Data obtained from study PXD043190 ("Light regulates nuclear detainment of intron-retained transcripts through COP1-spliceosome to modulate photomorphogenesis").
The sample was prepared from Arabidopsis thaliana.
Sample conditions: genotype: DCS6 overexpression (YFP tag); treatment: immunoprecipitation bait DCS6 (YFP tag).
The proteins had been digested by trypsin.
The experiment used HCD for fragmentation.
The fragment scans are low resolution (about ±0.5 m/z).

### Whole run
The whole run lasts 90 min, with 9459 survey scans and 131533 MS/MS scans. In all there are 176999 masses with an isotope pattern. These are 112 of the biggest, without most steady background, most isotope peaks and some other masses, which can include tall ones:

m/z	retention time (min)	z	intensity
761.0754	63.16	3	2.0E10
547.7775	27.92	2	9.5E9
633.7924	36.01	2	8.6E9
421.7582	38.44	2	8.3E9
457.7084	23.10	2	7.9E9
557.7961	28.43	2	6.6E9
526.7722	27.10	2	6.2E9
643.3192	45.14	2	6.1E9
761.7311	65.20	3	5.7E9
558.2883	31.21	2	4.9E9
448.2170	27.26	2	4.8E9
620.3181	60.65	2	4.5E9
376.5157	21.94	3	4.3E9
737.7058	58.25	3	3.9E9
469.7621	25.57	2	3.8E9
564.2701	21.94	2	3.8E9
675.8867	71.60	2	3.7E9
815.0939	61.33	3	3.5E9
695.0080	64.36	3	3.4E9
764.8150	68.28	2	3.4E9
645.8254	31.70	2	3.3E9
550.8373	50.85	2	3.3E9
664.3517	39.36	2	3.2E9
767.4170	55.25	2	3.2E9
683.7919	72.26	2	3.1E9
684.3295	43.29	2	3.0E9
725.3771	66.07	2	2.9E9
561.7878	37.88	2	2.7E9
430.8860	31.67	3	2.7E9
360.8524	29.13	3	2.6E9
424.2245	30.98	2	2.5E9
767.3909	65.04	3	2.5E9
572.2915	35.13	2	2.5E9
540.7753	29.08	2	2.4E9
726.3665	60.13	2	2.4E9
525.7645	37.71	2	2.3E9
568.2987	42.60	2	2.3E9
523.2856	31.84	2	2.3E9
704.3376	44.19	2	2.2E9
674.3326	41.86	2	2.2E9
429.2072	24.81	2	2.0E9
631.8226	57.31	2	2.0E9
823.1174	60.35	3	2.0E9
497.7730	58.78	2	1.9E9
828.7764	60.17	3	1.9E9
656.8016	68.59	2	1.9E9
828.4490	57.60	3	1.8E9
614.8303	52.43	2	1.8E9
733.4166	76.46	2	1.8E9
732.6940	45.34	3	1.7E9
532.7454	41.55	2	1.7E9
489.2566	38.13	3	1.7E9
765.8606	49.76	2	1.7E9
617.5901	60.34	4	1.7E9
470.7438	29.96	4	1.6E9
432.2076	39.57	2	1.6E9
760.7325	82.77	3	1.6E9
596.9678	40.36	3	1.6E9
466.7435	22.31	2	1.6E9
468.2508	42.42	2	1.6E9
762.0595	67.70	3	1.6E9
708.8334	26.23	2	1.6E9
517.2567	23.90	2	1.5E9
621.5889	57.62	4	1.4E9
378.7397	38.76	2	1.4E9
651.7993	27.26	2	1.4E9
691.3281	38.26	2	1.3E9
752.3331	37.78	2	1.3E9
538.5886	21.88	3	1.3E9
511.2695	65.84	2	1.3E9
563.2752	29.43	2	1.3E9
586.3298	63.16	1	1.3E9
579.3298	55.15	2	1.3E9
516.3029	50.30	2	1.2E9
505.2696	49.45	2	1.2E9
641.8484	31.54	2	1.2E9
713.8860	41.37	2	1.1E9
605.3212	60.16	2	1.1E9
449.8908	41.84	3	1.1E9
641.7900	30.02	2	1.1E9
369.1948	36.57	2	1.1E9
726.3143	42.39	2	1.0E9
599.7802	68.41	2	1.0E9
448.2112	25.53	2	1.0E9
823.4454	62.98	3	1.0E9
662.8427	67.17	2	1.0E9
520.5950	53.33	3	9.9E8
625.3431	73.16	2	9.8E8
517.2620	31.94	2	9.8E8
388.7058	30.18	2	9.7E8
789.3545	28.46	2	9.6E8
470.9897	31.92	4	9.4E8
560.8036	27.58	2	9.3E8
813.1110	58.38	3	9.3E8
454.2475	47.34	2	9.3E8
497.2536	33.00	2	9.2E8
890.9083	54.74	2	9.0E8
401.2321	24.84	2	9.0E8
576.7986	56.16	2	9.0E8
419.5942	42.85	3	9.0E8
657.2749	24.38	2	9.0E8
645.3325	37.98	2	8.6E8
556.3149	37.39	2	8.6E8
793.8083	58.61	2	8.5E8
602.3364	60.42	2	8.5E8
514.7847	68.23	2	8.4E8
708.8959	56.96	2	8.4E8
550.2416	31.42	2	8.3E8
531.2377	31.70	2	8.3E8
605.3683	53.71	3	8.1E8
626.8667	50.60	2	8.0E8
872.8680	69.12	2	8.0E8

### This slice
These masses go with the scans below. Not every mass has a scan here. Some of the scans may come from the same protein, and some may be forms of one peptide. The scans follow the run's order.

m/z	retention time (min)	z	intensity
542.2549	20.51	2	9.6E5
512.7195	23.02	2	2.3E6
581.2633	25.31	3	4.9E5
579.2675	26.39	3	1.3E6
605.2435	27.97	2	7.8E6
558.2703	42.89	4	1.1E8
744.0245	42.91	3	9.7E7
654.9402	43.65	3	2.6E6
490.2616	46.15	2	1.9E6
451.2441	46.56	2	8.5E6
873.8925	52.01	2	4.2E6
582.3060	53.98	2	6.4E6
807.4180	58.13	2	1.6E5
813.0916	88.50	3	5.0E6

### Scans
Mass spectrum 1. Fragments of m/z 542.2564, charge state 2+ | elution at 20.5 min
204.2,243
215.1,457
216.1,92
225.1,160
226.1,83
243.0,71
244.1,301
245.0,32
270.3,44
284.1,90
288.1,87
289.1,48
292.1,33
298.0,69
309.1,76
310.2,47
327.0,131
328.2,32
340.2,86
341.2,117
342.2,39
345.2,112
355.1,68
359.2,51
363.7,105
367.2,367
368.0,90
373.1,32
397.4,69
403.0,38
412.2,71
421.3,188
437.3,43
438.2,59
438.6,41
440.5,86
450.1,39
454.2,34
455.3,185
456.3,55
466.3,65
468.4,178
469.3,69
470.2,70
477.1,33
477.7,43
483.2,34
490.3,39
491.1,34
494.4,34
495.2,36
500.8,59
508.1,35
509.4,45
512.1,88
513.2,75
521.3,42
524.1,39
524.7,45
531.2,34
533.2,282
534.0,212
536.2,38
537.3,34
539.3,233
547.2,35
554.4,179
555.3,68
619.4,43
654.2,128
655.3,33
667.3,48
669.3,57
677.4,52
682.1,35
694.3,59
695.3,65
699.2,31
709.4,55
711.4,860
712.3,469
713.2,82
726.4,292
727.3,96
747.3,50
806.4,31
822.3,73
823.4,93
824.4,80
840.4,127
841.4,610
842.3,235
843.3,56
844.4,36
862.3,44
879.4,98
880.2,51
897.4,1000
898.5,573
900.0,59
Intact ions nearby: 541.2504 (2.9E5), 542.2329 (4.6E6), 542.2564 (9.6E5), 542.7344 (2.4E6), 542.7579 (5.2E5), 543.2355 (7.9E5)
Rank 1: ELDGDVNGHK
Estimated confidence: firm, 98%
From: Green fluorescent protein (GFP, P42212, Aequorea victoria)
Assignments:
a2	215.1
b2-H2O	225.1
y2	284.1
b3-H2O	340.2
y3	341.2
y7++	363.7
y8++	421.3
y4-H2O	437.3
y4	455.3
y4 isotope	456.3
prec-H2O++	533.2
y5	554.4
y5 isotope	555.3
y7-NH3	709.4
y7	726.4
y7 isotope	727.3
y8-H2O	823.4
y8	841.4
y8 isotope	842.3

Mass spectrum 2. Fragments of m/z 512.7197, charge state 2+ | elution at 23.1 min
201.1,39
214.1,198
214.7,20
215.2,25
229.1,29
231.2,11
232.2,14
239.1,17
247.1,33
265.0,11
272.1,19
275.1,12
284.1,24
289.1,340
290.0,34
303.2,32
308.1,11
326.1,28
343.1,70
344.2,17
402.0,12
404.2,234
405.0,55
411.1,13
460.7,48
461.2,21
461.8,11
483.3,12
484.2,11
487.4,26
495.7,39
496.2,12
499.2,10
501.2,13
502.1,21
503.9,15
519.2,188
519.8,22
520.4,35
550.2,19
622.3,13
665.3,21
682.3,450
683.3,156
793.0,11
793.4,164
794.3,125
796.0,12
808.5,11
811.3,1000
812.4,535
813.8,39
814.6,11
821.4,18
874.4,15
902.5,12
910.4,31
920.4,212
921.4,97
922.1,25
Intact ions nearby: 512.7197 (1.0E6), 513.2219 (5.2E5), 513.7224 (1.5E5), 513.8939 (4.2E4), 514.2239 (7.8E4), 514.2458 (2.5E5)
Rank 1: NVEYDDGGR
Estimated confidence: firm, 99%
From: hypothetical protein (AT9943_LOCUS1748, A0A7G2DUN1)
Assignments:
b2	214.1
y3	289.1
b3-NH3	326.1
b3	343.1
y4	404.2
y4 isotope	405.0
y5	519.2
y6-NH3	665.3
y6	682.3
y6 isotope	683.3
b7	793.4
y7	811.3
y7 isotope	812.4
y8	910.4

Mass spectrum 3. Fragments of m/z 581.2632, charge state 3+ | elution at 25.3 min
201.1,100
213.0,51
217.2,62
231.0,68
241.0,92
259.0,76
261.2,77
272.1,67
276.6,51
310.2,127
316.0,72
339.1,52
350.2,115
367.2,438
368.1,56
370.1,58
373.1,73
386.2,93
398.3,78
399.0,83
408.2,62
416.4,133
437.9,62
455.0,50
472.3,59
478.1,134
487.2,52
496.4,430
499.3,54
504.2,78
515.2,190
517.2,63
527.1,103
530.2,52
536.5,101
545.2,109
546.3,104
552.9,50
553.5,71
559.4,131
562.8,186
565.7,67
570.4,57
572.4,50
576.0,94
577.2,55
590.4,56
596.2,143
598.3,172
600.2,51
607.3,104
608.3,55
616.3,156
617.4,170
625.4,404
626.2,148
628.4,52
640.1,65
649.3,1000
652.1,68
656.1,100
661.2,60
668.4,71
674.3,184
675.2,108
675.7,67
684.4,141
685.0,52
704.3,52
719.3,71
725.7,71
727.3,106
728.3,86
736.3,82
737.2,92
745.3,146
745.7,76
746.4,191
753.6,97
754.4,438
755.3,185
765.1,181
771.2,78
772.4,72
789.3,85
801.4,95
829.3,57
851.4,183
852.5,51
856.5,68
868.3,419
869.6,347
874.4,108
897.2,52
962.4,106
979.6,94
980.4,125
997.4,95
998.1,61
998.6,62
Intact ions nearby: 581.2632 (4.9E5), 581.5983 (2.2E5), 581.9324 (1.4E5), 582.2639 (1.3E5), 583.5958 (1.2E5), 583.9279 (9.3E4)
Rank 1: SLKGETEENEEEGYK
Estimated confidence: firm, 99%
From: Monooxygenase 2 (MO2, O81816)
Assignments:
b2	201.1
y2	310.2
y3-NH3	350.2
y3	367.2
y3 isotope	368.1
b4	386.2
b8++	437.9
y4	496.4
y8++	499.3
b10++	559.4
b6-H2O	598.3
y5-H2O	607.3
b6	616.3
y5	625.4
y5 isotope	626.2
y6-H2O	736.3
y6	754.4
y6 isotope	755.3
y7	868.3
b8	874.4
y8-NH3	980.4
y8	997.4

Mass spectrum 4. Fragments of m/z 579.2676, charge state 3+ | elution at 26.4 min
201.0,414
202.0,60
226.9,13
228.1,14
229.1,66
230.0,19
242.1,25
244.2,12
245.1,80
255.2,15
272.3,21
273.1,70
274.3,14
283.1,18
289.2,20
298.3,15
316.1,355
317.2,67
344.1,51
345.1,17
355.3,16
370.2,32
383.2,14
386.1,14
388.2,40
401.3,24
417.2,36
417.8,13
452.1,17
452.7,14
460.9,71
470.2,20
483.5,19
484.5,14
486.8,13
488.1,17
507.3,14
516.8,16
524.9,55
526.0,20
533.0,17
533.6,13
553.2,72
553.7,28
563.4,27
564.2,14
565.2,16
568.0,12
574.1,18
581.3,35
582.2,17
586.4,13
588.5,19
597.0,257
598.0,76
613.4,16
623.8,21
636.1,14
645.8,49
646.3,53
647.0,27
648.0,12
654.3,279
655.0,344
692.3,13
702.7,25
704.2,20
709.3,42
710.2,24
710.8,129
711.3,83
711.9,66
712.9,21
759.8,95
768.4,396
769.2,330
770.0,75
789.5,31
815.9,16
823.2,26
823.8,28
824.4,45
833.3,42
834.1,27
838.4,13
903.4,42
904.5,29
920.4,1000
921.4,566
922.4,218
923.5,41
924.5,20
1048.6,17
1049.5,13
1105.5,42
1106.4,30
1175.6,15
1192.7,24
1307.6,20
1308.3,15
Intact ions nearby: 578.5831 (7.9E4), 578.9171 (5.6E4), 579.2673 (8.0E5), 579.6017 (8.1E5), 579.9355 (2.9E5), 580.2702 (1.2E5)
Rank 1: AEDLDSGKPNEYQNR
Estimated confidence: firm, 99%
From: At2g44200/F6E13.34 (At2g44200, O64855)
Assignments:
b2	201.0
b3	316.1
y3	417.2
y7++	460.9
y8++	524.9
y9++	553.2
y10++	597.0
y11++	654.3
y5	709.3
y5 isotope	710.2
y12++	710.8
y13-H2O++ or y13-NH3++	759.8
y13++	768.4
y6	823.2
y7	920.4
y7 isotope	921.4
y9	1105.5
y9 isotope	1106.4
y10	1192.7

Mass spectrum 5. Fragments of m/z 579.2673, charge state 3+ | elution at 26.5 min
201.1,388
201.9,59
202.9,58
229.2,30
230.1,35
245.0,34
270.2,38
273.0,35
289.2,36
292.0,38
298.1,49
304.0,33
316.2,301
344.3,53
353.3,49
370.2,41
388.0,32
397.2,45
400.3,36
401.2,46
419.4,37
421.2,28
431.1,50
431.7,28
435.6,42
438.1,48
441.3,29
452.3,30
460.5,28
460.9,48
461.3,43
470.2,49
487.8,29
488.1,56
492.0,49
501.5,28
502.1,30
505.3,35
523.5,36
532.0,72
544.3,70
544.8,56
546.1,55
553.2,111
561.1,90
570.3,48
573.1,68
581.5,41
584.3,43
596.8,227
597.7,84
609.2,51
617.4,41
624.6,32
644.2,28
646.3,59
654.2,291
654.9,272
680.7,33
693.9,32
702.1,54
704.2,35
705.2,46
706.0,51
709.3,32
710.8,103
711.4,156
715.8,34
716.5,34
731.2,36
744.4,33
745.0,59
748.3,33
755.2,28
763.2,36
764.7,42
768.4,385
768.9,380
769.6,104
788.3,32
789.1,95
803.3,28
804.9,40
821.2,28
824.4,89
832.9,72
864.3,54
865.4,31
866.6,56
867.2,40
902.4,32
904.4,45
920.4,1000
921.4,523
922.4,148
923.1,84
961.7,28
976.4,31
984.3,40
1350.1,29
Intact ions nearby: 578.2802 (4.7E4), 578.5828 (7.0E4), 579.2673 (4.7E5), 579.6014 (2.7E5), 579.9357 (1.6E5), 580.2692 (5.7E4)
Same precursor as scan 4 and at about the same time. The peaks in common include scan 4's y5, y7, y7++, y9++, y10++, y11++, y12++ and y13++.
Rank 1: AEDLDSGKPNEYQNR
Estimated confidence: firm, 99%
From: At2g44200/F6E13.34 (At2g44200, O64855)
Assignments:
b2	201.1
y2	289.2
b3-H2O	298.1
b3	316.2
y7++	460.9
b5	544.3
y9++	553.2
y10++	596.8
y11++	654.2
y5	709.3
y12++	710.8
y13++	768.4
y14++	832.9
y7	920.4
y7 isotope	921.4

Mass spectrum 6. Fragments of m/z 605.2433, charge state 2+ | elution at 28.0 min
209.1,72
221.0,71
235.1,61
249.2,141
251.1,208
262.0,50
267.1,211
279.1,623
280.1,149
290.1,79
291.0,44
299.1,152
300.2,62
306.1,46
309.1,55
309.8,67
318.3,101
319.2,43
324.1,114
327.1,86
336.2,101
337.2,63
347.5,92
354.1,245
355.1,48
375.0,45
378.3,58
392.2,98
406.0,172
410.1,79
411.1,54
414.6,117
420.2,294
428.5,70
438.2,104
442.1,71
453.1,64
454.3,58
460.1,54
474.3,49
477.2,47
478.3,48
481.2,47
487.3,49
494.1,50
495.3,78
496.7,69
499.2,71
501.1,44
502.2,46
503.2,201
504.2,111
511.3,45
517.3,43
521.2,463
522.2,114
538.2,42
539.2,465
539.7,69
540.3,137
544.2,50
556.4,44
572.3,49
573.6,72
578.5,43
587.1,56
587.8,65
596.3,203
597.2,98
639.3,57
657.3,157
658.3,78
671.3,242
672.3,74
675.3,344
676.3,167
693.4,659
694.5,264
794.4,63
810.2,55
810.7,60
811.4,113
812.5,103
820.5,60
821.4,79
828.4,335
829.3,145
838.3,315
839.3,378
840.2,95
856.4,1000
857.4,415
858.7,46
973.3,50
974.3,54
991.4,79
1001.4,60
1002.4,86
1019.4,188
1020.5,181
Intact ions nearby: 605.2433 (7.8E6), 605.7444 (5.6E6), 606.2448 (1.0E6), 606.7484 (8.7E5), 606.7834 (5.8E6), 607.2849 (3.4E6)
Rank 1: EHGNTPGYYDG
Estimated confidence: firm, 99%
From: Ribulose bisphosphate carboxylase small subunit 2B, chloroplastic (RBCS-2B, P10797) (or a close relative)
Assignments:
b2-H2O	249.2
b2	267.1
b3-H2O	306.1
b3	324.1
y3	354.1
y3 isotope	355.1
b4-H2O	420.2
b4	438.2
y4-H2O	499.2
b5-H2O	521.2
b5-H2O isotope	522.2
b5	539.2
prec-H2O++	596.3
y6	671.3
y6 isotope	672.3
b7-H2O	675.3
b7-H2O isotope	676.3
b7	693.4
b7 isotope	694.5
b8-H2O	838.3
b8-NH3	839.3
b8-NH3 isotope	840.2
b8	856.4
b8 isotope	857.4
a9	991.4
b9-H2O	1001.4
b9-NH3	1002.4
b9	1019.4

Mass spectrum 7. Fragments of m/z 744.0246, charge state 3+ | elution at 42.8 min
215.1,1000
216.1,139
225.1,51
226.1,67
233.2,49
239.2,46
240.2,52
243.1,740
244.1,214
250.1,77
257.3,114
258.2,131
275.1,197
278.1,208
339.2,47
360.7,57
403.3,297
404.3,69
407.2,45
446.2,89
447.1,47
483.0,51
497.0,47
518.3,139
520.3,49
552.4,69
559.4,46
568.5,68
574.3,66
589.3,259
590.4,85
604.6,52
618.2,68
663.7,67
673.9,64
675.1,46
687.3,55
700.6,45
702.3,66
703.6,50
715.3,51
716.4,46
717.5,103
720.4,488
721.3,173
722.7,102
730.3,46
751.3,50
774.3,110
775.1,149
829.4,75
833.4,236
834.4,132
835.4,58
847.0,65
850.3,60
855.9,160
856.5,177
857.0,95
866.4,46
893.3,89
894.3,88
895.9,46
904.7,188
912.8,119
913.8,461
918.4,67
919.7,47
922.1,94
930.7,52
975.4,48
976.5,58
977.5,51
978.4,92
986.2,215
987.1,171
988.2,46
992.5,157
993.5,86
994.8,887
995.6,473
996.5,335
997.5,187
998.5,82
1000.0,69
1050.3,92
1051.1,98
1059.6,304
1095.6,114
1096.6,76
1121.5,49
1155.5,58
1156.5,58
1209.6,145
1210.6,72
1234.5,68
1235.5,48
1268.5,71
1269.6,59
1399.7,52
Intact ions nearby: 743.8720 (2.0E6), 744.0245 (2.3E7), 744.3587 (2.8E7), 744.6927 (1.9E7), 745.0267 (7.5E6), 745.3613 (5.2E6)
Rank 1: LEYNYNSHNVYIMADKQK
Estimated confidence: firm, 99%
From: Green fluorescent protein (GFP, P42212, Aequorea victoria)
Assignments:
a2	215.1
b2	243.1
y2-H2O	257.3
y2-NH3	258.2
y2	275.1
y6++	360.7
y3	403.3
y3 isotope	404.3
y4	518.3
b4	520.3
y5	589.3
y5 isotope	590.4
y11++	673.9
y6-H2O	702.3
y12++	717.5
y6	720.4
y6 isotope	721.3
y13++	774.3
y7	833.4
y7 isotope	834.4
y14++	855.9
b7-H2O	866.4
y15++	912.8
b16++	978.4
y16++	994.8
y8	996.5
y8 isotope	997.5
y9	1095.6
y9 isotope	1096.6
y10	1209.6
y10 isotope	1210.6
b10	1234.5
b10 isotope	1235.5

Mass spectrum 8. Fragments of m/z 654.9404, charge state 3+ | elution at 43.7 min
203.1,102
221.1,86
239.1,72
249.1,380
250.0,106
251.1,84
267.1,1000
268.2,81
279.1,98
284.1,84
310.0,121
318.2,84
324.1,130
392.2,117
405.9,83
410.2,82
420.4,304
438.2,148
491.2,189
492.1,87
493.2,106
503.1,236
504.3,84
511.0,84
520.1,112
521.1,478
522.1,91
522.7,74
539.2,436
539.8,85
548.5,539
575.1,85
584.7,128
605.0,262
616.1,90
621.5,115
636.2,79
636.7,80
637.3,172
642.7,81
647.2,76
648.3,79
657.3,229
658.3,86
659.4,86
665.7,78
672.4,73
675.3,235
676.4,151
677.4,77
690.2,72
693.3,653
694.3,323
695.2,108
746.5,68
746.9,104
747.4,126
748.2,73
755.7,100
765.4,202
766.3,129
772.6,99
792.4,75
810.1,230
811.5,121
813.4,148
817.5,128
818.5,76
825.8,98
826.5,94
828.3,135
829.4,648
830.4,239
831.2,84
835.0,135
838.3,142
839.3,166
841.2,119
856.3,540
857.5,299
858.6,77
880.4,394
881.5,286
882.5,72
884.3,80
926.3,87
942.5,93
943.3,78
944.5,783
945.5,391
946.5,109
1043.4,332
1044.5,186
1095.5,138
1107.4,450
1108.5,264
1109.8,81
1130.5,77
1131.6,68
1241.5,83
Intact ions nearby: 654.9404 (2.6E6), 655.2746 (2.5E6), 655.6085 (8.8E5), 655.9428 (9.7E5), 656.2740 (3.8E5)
Relative to scan 6, the neutral mass is about 753.33 Da heavier. Shared peaks include scan 6's b3, b4, b5, b7 and b8. Shifted by that mass: scan 6's y3 to 1107.4 (y8 here).
Rank 1: EHGNTPGYYDGRYWTM[Oxidation]
Estimated confidence: fair, 75%
Close rivals: EHGNTPGYYDGRYW[Oxidation]TM - speculative, 20%
From: Ribulose bisphosphate carboxylase small subunit 2B, chloroplastic (RBCS-2B, P10797) (or a close relative)
Assignments, assuming the first:
a2	239.1
b2-H2O or y2-H2O	249.1
y2 or b2	267.1
b3	324.1
a4	410.2
b4	438.2
b5-H2O	521.1
b5	539.2
b6	636.2
b7-H2O	675.3
b7	693.3
b7 isotope	694.3
b13-H2O++	746.9
b13++	755.7
y6	829.4
y6 isotope	830.4
b8-H2O	838.3
b8	856.3
b8 isotope	857.5
y7	944.5
y7 isotope	945.5
y8	1107.4
y8 isotope	1108.5

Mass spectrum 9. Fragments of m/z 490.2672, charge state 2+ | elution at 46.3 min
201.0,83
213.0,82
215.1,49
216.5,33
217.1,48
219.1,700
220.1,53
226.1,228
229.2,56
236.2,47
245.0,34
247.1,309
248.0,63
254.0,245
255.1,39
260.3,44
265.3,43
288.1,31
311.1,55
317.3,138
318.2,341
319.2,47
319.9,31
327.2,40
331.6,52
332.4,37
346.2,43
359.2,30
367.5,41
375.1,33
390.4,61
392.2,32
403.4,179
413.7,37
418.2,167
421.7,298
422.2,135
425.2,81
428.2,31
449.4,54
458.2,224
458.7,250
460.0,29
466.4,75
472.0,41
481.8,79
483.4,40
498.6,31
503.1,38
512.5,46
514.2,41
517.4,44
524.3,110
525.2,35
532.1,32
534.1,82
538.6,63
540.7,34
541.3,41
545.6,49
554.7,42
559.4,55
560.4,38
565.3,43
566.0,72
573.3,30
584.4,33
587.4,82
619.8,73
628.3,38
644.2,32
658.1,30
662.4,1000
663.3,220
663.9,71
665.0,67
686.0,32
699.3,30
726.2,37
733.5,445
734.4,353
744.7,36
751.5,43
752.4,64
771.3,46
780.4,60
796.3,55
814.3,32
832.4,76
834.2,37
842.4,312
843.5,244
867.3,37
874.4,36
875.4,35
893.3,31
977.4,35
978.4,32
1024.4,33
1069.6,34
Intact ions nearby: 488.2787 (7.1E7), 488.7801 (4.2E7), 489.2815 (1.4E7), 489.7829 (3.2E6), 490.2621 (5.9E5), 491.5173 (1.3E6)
Rank 1: M[Oxidation]VAPFTGLK
Estimated confidence: firm, 99%
From: Ribulose bisphosphate carboxylase small subunit 2B, chloroplastic (RBCS-2B, P10797) (or a close relative)
Assignments:
a2	219.1
b2-H2O	229.2
b2	247.1
y2	260.3
y3	317.3
b3	318.2
y4	418.2
y5	565.3
y6	662.4
y7	733.5
y8	832.4

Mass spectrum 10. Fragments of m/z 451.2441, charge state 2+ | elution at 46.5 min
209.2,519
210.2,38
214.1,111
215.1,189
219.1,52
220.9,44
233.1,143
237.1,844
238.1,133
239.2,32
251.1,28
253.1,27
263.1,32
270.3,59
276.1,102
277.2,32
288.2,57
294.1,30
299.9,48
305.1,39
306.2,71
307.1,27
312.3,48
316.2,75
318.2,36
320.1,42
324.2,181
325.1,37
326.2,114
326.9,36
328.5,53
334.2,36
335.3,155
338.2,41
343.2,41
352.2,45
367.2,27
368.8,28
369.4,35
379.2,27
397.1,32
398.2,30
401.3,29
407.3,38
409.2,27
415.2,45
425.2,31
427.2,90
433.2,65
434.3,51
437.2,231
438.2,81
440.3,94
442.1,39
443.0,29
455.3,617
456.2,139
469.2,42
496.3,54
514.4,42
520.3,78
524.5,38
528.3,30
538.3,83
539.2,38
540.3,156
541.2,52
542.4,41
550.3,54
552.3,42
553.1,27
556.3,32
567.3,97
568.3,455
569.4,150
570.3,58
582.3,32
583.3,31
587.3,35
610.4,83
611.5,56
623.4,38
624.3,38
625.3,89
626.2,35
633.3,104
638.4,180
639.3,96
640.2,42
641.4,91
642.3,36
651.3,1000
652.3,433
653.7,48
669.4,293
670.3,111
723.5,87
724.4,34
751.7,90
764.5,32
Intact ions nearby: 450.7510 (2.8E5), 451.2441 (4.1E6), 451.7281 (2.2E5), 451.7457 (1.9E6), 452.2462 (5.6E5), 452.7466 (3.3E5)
Rank 1: HVSMITIT
Estimated confidence: firm, 99%
From: hypothetical protein (AT9943_LOCUS1748, A0A7G2DUN1)
Assignments:
a2	209.2
b2-H2O	219.1
y2	233.1
b2	237.1
b3-H2O	306.2
y3-H2O	316.2
b3	324.2
y3	334.2
b6++	335.3
a4	427.2
b4-H2O	437.2
b4-H2O isotope	438.2
b4	455.3
b4 isotope	456.2
a5	540.3
b5-H2O	550.3
b5	568.3
b5 isotope	569.4
a6	641.4
b6-H2O	651.3
b6-H2O isotope	652.3
b6	669.4
b6 isotope	670.3

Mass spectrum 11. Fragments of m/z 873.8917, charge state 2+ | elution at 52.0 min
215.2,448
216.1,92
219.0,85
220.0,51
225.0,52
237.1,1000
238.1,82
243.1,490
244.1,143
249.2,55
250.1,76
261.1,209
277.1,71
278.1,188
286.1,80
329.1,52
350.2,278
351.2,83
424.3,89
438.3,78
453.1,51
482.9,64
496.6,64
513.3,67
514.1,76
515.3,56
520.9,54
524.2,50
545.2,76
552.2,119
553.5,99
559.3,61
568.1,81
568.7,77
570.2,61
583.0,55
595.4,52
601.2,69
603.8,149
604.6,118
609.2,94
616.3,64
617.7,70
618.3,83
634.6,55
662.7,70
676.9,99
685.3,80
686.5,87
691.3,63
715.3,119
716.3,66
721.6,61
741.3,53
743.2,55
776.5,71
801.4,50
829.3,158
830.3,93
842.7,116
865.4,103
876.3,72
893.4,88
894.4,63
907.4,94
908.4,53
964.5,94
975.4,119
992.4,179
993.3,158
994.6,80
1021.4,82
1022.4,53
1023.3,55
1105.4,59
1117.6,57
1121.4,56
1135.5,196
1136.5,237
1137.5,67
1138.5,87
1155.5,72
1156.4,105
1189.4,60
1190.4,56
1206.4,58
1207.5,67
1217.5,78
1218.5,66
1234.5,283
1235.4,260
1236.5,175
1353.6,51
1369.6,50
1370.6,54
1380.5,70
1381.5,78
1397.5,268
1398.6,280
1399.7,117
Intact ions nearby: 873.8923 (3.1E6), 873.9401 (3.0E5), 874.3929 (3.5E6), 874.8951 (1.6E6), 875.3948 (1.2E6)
Compared with scan 7, this peptide measures about 483.28 Da lighter. The peaks in common include scan 7's b2 and b10. Moved by the same mass: scan 7's y6 to 237.1 (y2 here), y7 to 350.2 (y3 here), y8 to 513.3 (y4 here).
Rank 1: LEYNYNSHNVYIM[Oxidation]A
Estimated confidence: firm, 99%
From: Green fluorescent protein (GFP, P42212, Aequorea victoria)
Assignments:
a2	215.2
y2-H2O	219.0
b2-H2O	225.0
y2	237.1
b2	243.1
y3	350.2
y3 isotope	351.2
y4	513.3
b13++	829.3
b8	1021.4
b8 isotope	1022.4
b9-H2O	1117.6
b9	1135.5
b10-NH3	1217.5
b10-NH3 isotope	1218.5
b10	1234.5
b10 isotope	1235.4
a11	1369.6
b11-NH3	1380.5
b11	1397.5
b11 isotope	1398.6

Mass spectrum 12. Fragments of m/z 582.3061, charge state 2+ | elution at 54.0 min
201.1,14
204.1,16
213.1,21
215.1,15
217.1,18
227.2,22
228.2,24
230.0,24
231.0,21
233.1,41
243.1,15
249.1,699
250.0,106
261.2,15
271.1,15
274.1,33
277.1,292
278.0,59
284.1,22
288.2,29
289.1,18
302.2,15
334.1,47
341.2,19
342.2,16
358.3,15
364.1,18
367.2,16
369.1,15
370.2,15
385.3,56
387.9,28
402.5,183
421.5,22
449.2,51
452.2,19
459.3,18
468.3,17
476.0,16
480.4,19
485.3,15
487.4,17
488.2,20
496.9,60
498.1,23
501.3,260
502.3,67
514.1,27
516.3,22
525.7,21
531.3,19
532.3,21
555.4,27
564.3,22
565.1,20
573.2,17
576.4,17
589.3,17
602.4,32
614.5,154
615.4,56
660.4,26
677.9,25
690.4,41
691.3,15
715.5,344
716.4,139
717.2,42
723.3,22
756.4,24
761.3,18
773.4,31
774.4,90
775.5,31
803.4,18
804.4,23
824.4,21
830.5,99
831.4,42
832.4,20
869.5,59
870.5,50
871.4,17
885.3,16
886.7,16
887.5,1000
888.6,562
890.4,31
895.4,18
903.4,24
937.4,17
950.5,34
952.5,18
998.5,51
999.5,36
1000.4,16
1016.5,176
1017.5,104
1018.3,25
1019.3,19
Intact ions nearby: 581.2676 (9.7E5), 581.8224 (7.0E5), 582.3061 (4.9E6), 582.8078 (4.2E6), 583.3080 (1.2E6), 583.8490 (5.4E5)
Rank 1: FEGDTLVNRI
Estimated confidence: firm, 99%
From: Green fluorescent protein (GFP, P42212, Aequorea victoria)
Assignments:
a2	249.1
b2	277.1
y2	288.2
b3	334.1
y3-NH3	385.3
b4	449.2
y4	501.3
y4 isotope	502.3
b5-H2O	532.3
y5	614.5
y5 isotope	615.4
y6	715.5
y6 isotope	716.4
y7	830.5
y7 isotope	831.4
y8-H2O	869.5
y8	887.5
y8 isotope	888.6
y9-H2O	998.5
y9	1016.5
y9 isotope	1017.5

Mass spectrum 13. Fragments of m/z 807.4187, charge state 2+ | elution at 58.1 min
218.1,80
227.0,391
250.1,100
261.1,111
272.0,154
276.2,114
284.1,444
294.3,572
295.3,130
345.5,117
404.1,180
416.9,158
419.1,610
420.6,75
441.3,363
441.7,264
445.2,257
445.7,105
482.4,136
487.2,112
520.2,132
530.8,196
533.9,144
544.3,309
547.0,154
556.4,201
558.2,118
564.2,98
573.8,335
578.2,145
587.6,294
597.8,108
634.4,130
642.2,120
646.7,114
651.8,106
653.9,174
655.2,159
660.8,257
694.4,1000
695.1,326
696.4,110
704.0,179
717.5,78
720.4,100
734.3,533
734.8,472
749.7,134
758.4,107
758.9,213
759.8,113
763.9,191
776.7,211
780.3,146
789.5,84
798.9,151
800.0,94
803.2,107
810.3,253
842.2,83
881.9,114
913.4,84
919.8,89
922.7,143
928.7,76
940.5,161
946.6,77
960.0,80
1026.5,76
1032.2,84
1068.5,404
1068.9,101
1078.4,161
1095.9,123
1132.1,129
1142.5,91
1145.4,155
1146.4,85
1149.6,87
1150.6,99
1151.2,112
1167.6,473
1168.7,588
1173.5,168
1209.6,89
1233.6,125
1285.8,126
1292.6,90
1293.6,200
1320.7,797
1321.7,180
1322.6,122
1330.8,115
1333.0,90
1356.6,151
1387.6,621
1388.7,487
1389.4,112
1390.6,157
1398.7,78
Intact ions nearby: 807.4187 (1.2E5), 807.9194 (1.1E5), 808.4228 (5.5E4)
Rank 1: PEGYVQERTIFFK
Estimated confidence: firm, 99%
From: Green fluorescent protein (GFP, P42212, Aequorea victoria)
Assignments:
b2	227.0
y2-H2O	276.2
b3	284.1
y2	294.3
y3	441.3
y5	655.2
y11++	694.4
b12++	734.3
y12++	758.9
b7	803.2
y7	940.5
y8	1068.5
y9-NH3	1150.6
y9	1167.6
b10	1173.5
b11	1320.7
b11 isotope	1321.7
y10	1330.8
y11	1387.6
y11 isotope	1388.7

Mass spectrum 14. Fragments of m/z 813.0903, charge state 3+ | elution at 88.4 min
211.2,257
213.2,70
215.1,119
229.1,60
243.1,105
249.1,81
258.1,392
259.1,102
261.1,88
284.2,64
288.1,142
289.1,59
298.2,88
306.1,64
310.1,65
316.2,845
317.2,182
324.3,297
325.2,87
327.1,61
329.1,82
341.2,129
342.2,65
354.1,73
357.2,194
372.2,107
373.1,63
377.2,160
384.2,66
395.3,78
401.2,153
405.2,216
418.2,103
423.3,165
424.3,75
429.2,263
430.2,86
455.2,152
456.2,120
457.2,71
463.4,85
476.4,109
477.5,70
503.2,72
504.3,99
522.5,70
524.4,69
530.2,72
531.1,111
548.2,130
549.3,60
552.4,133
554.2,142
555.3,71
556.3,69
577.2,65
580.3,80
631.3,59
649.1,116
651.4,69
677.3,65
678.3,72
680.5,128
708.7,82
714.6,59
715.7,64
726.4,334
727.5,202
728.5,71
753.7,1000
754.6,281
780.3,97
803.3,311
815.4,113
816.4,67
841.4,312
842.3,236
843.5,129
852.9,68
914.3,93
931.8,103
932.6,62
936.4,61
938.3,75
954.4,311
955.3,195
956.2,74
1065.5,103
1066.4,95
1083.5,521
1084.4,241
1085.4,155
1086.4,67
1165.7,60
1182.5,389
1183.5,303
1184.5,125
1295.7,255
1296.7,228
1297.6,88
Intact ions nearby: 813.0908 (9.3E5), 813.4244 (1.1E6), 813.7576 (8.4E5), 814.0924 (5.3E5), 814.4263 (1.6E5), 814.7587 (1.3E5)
Relative to scan 1, this peptide measures about 1353.75 Da heavier. Recurring here: scan 1's y2, y3, y4, y5, y7 and y8.
Rank 1: GEELFTGVVPILVELDGDVNGHK
Estimated confidence: firm, 99%
From: Green fluorescent protein (GFP, P42212, Aequorea victoria)
Assignments:
y2	284.2
a3	288.1
b3	316.2
y3	341.2
a4	401.2
b4	429.2
b4 isotope	430.2
y4	455.2
y5	554.2
y6-H2O	651.4
b6	677.3
y7	726.4
y7 isotope	727.5
y14++	753.7
y15++	803.3
b8-H2O	815.4
b8-H2O isotope	816.4
y8	841.4
y18++	931.8
y9	954.4
y9 isotope	955.3
y10	1083.5
y10 isotope	1084.4
y11	1182.5
y11 isotope	1183.5
y12	1295.7
y12 isotope	1296.7

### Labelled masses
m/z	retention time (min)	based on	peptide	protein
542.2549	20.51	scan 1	ELDGDVNGHK	GFP
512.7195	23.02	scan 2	NVEYDDGGR	hypothetical protein (A0A7G2DUN1)
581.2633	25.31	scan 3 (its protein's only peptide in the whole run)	SLKGETEENEEEGYK	MO2 (rests on one peptide)
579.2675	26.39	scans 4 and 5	AEDLDSGKPNEYQNR	At2g44200/F6E13.34 (O64855)
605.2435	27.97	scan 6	EHGNTPGYYDG	RBCS-2B (or a close relative)
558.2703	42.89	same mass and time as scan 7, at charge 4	LEYNYNSHNVYIMADKQK	GFP
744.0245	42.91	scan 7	LEYNYNSHNVYIMADKQK	GFP
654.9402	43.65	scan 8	EHGNTPGYYDGRYWTM[Oxidation] (site uncertain)	RBCS-2B (or a close relative)
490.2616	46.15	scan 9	M[Oxidation]VAPFTGLK	RBCS-2B (or a close relative)
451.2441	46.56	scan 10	HVSMITIT	hypothetical protein (A0A7G2DUN1)
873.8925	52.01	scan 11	LEYNYNSHNVYIM[Oxidation]A	GFP
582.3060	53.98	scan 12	FEGDTLVNRI	GFP
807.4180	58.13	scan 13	PEGYVQERTIFFK	GFP
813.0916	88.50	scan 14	GEELFTGVVPILVELDGDVNGHK	GFP

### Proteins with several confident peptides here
- Scans 1, 7, 11, 12, 13 and 14: 6 peptides of Green fluorescent protein (GFP, P42212, Aequorea victoria). These scans cover residues 4-26, 89-101, 114-123 and 141-158 of its 238 residues.
- Scans 2 and 10: 2 peptides of hypothetical protein (AT9943_LOCUS1748, A0A7G2DUN1). These scans cover residues 52-59 and 123-131 of its 787 residues.
- Scans 6, 8 and 9: 3 peptides of Ribulose bisphosphate carboxylase small subunit 2B, chloroplastic (RBCS-2B, P10797). These scans cover residues 20-28 and 109-124 of its 181 residues. Each could also come from a close relative.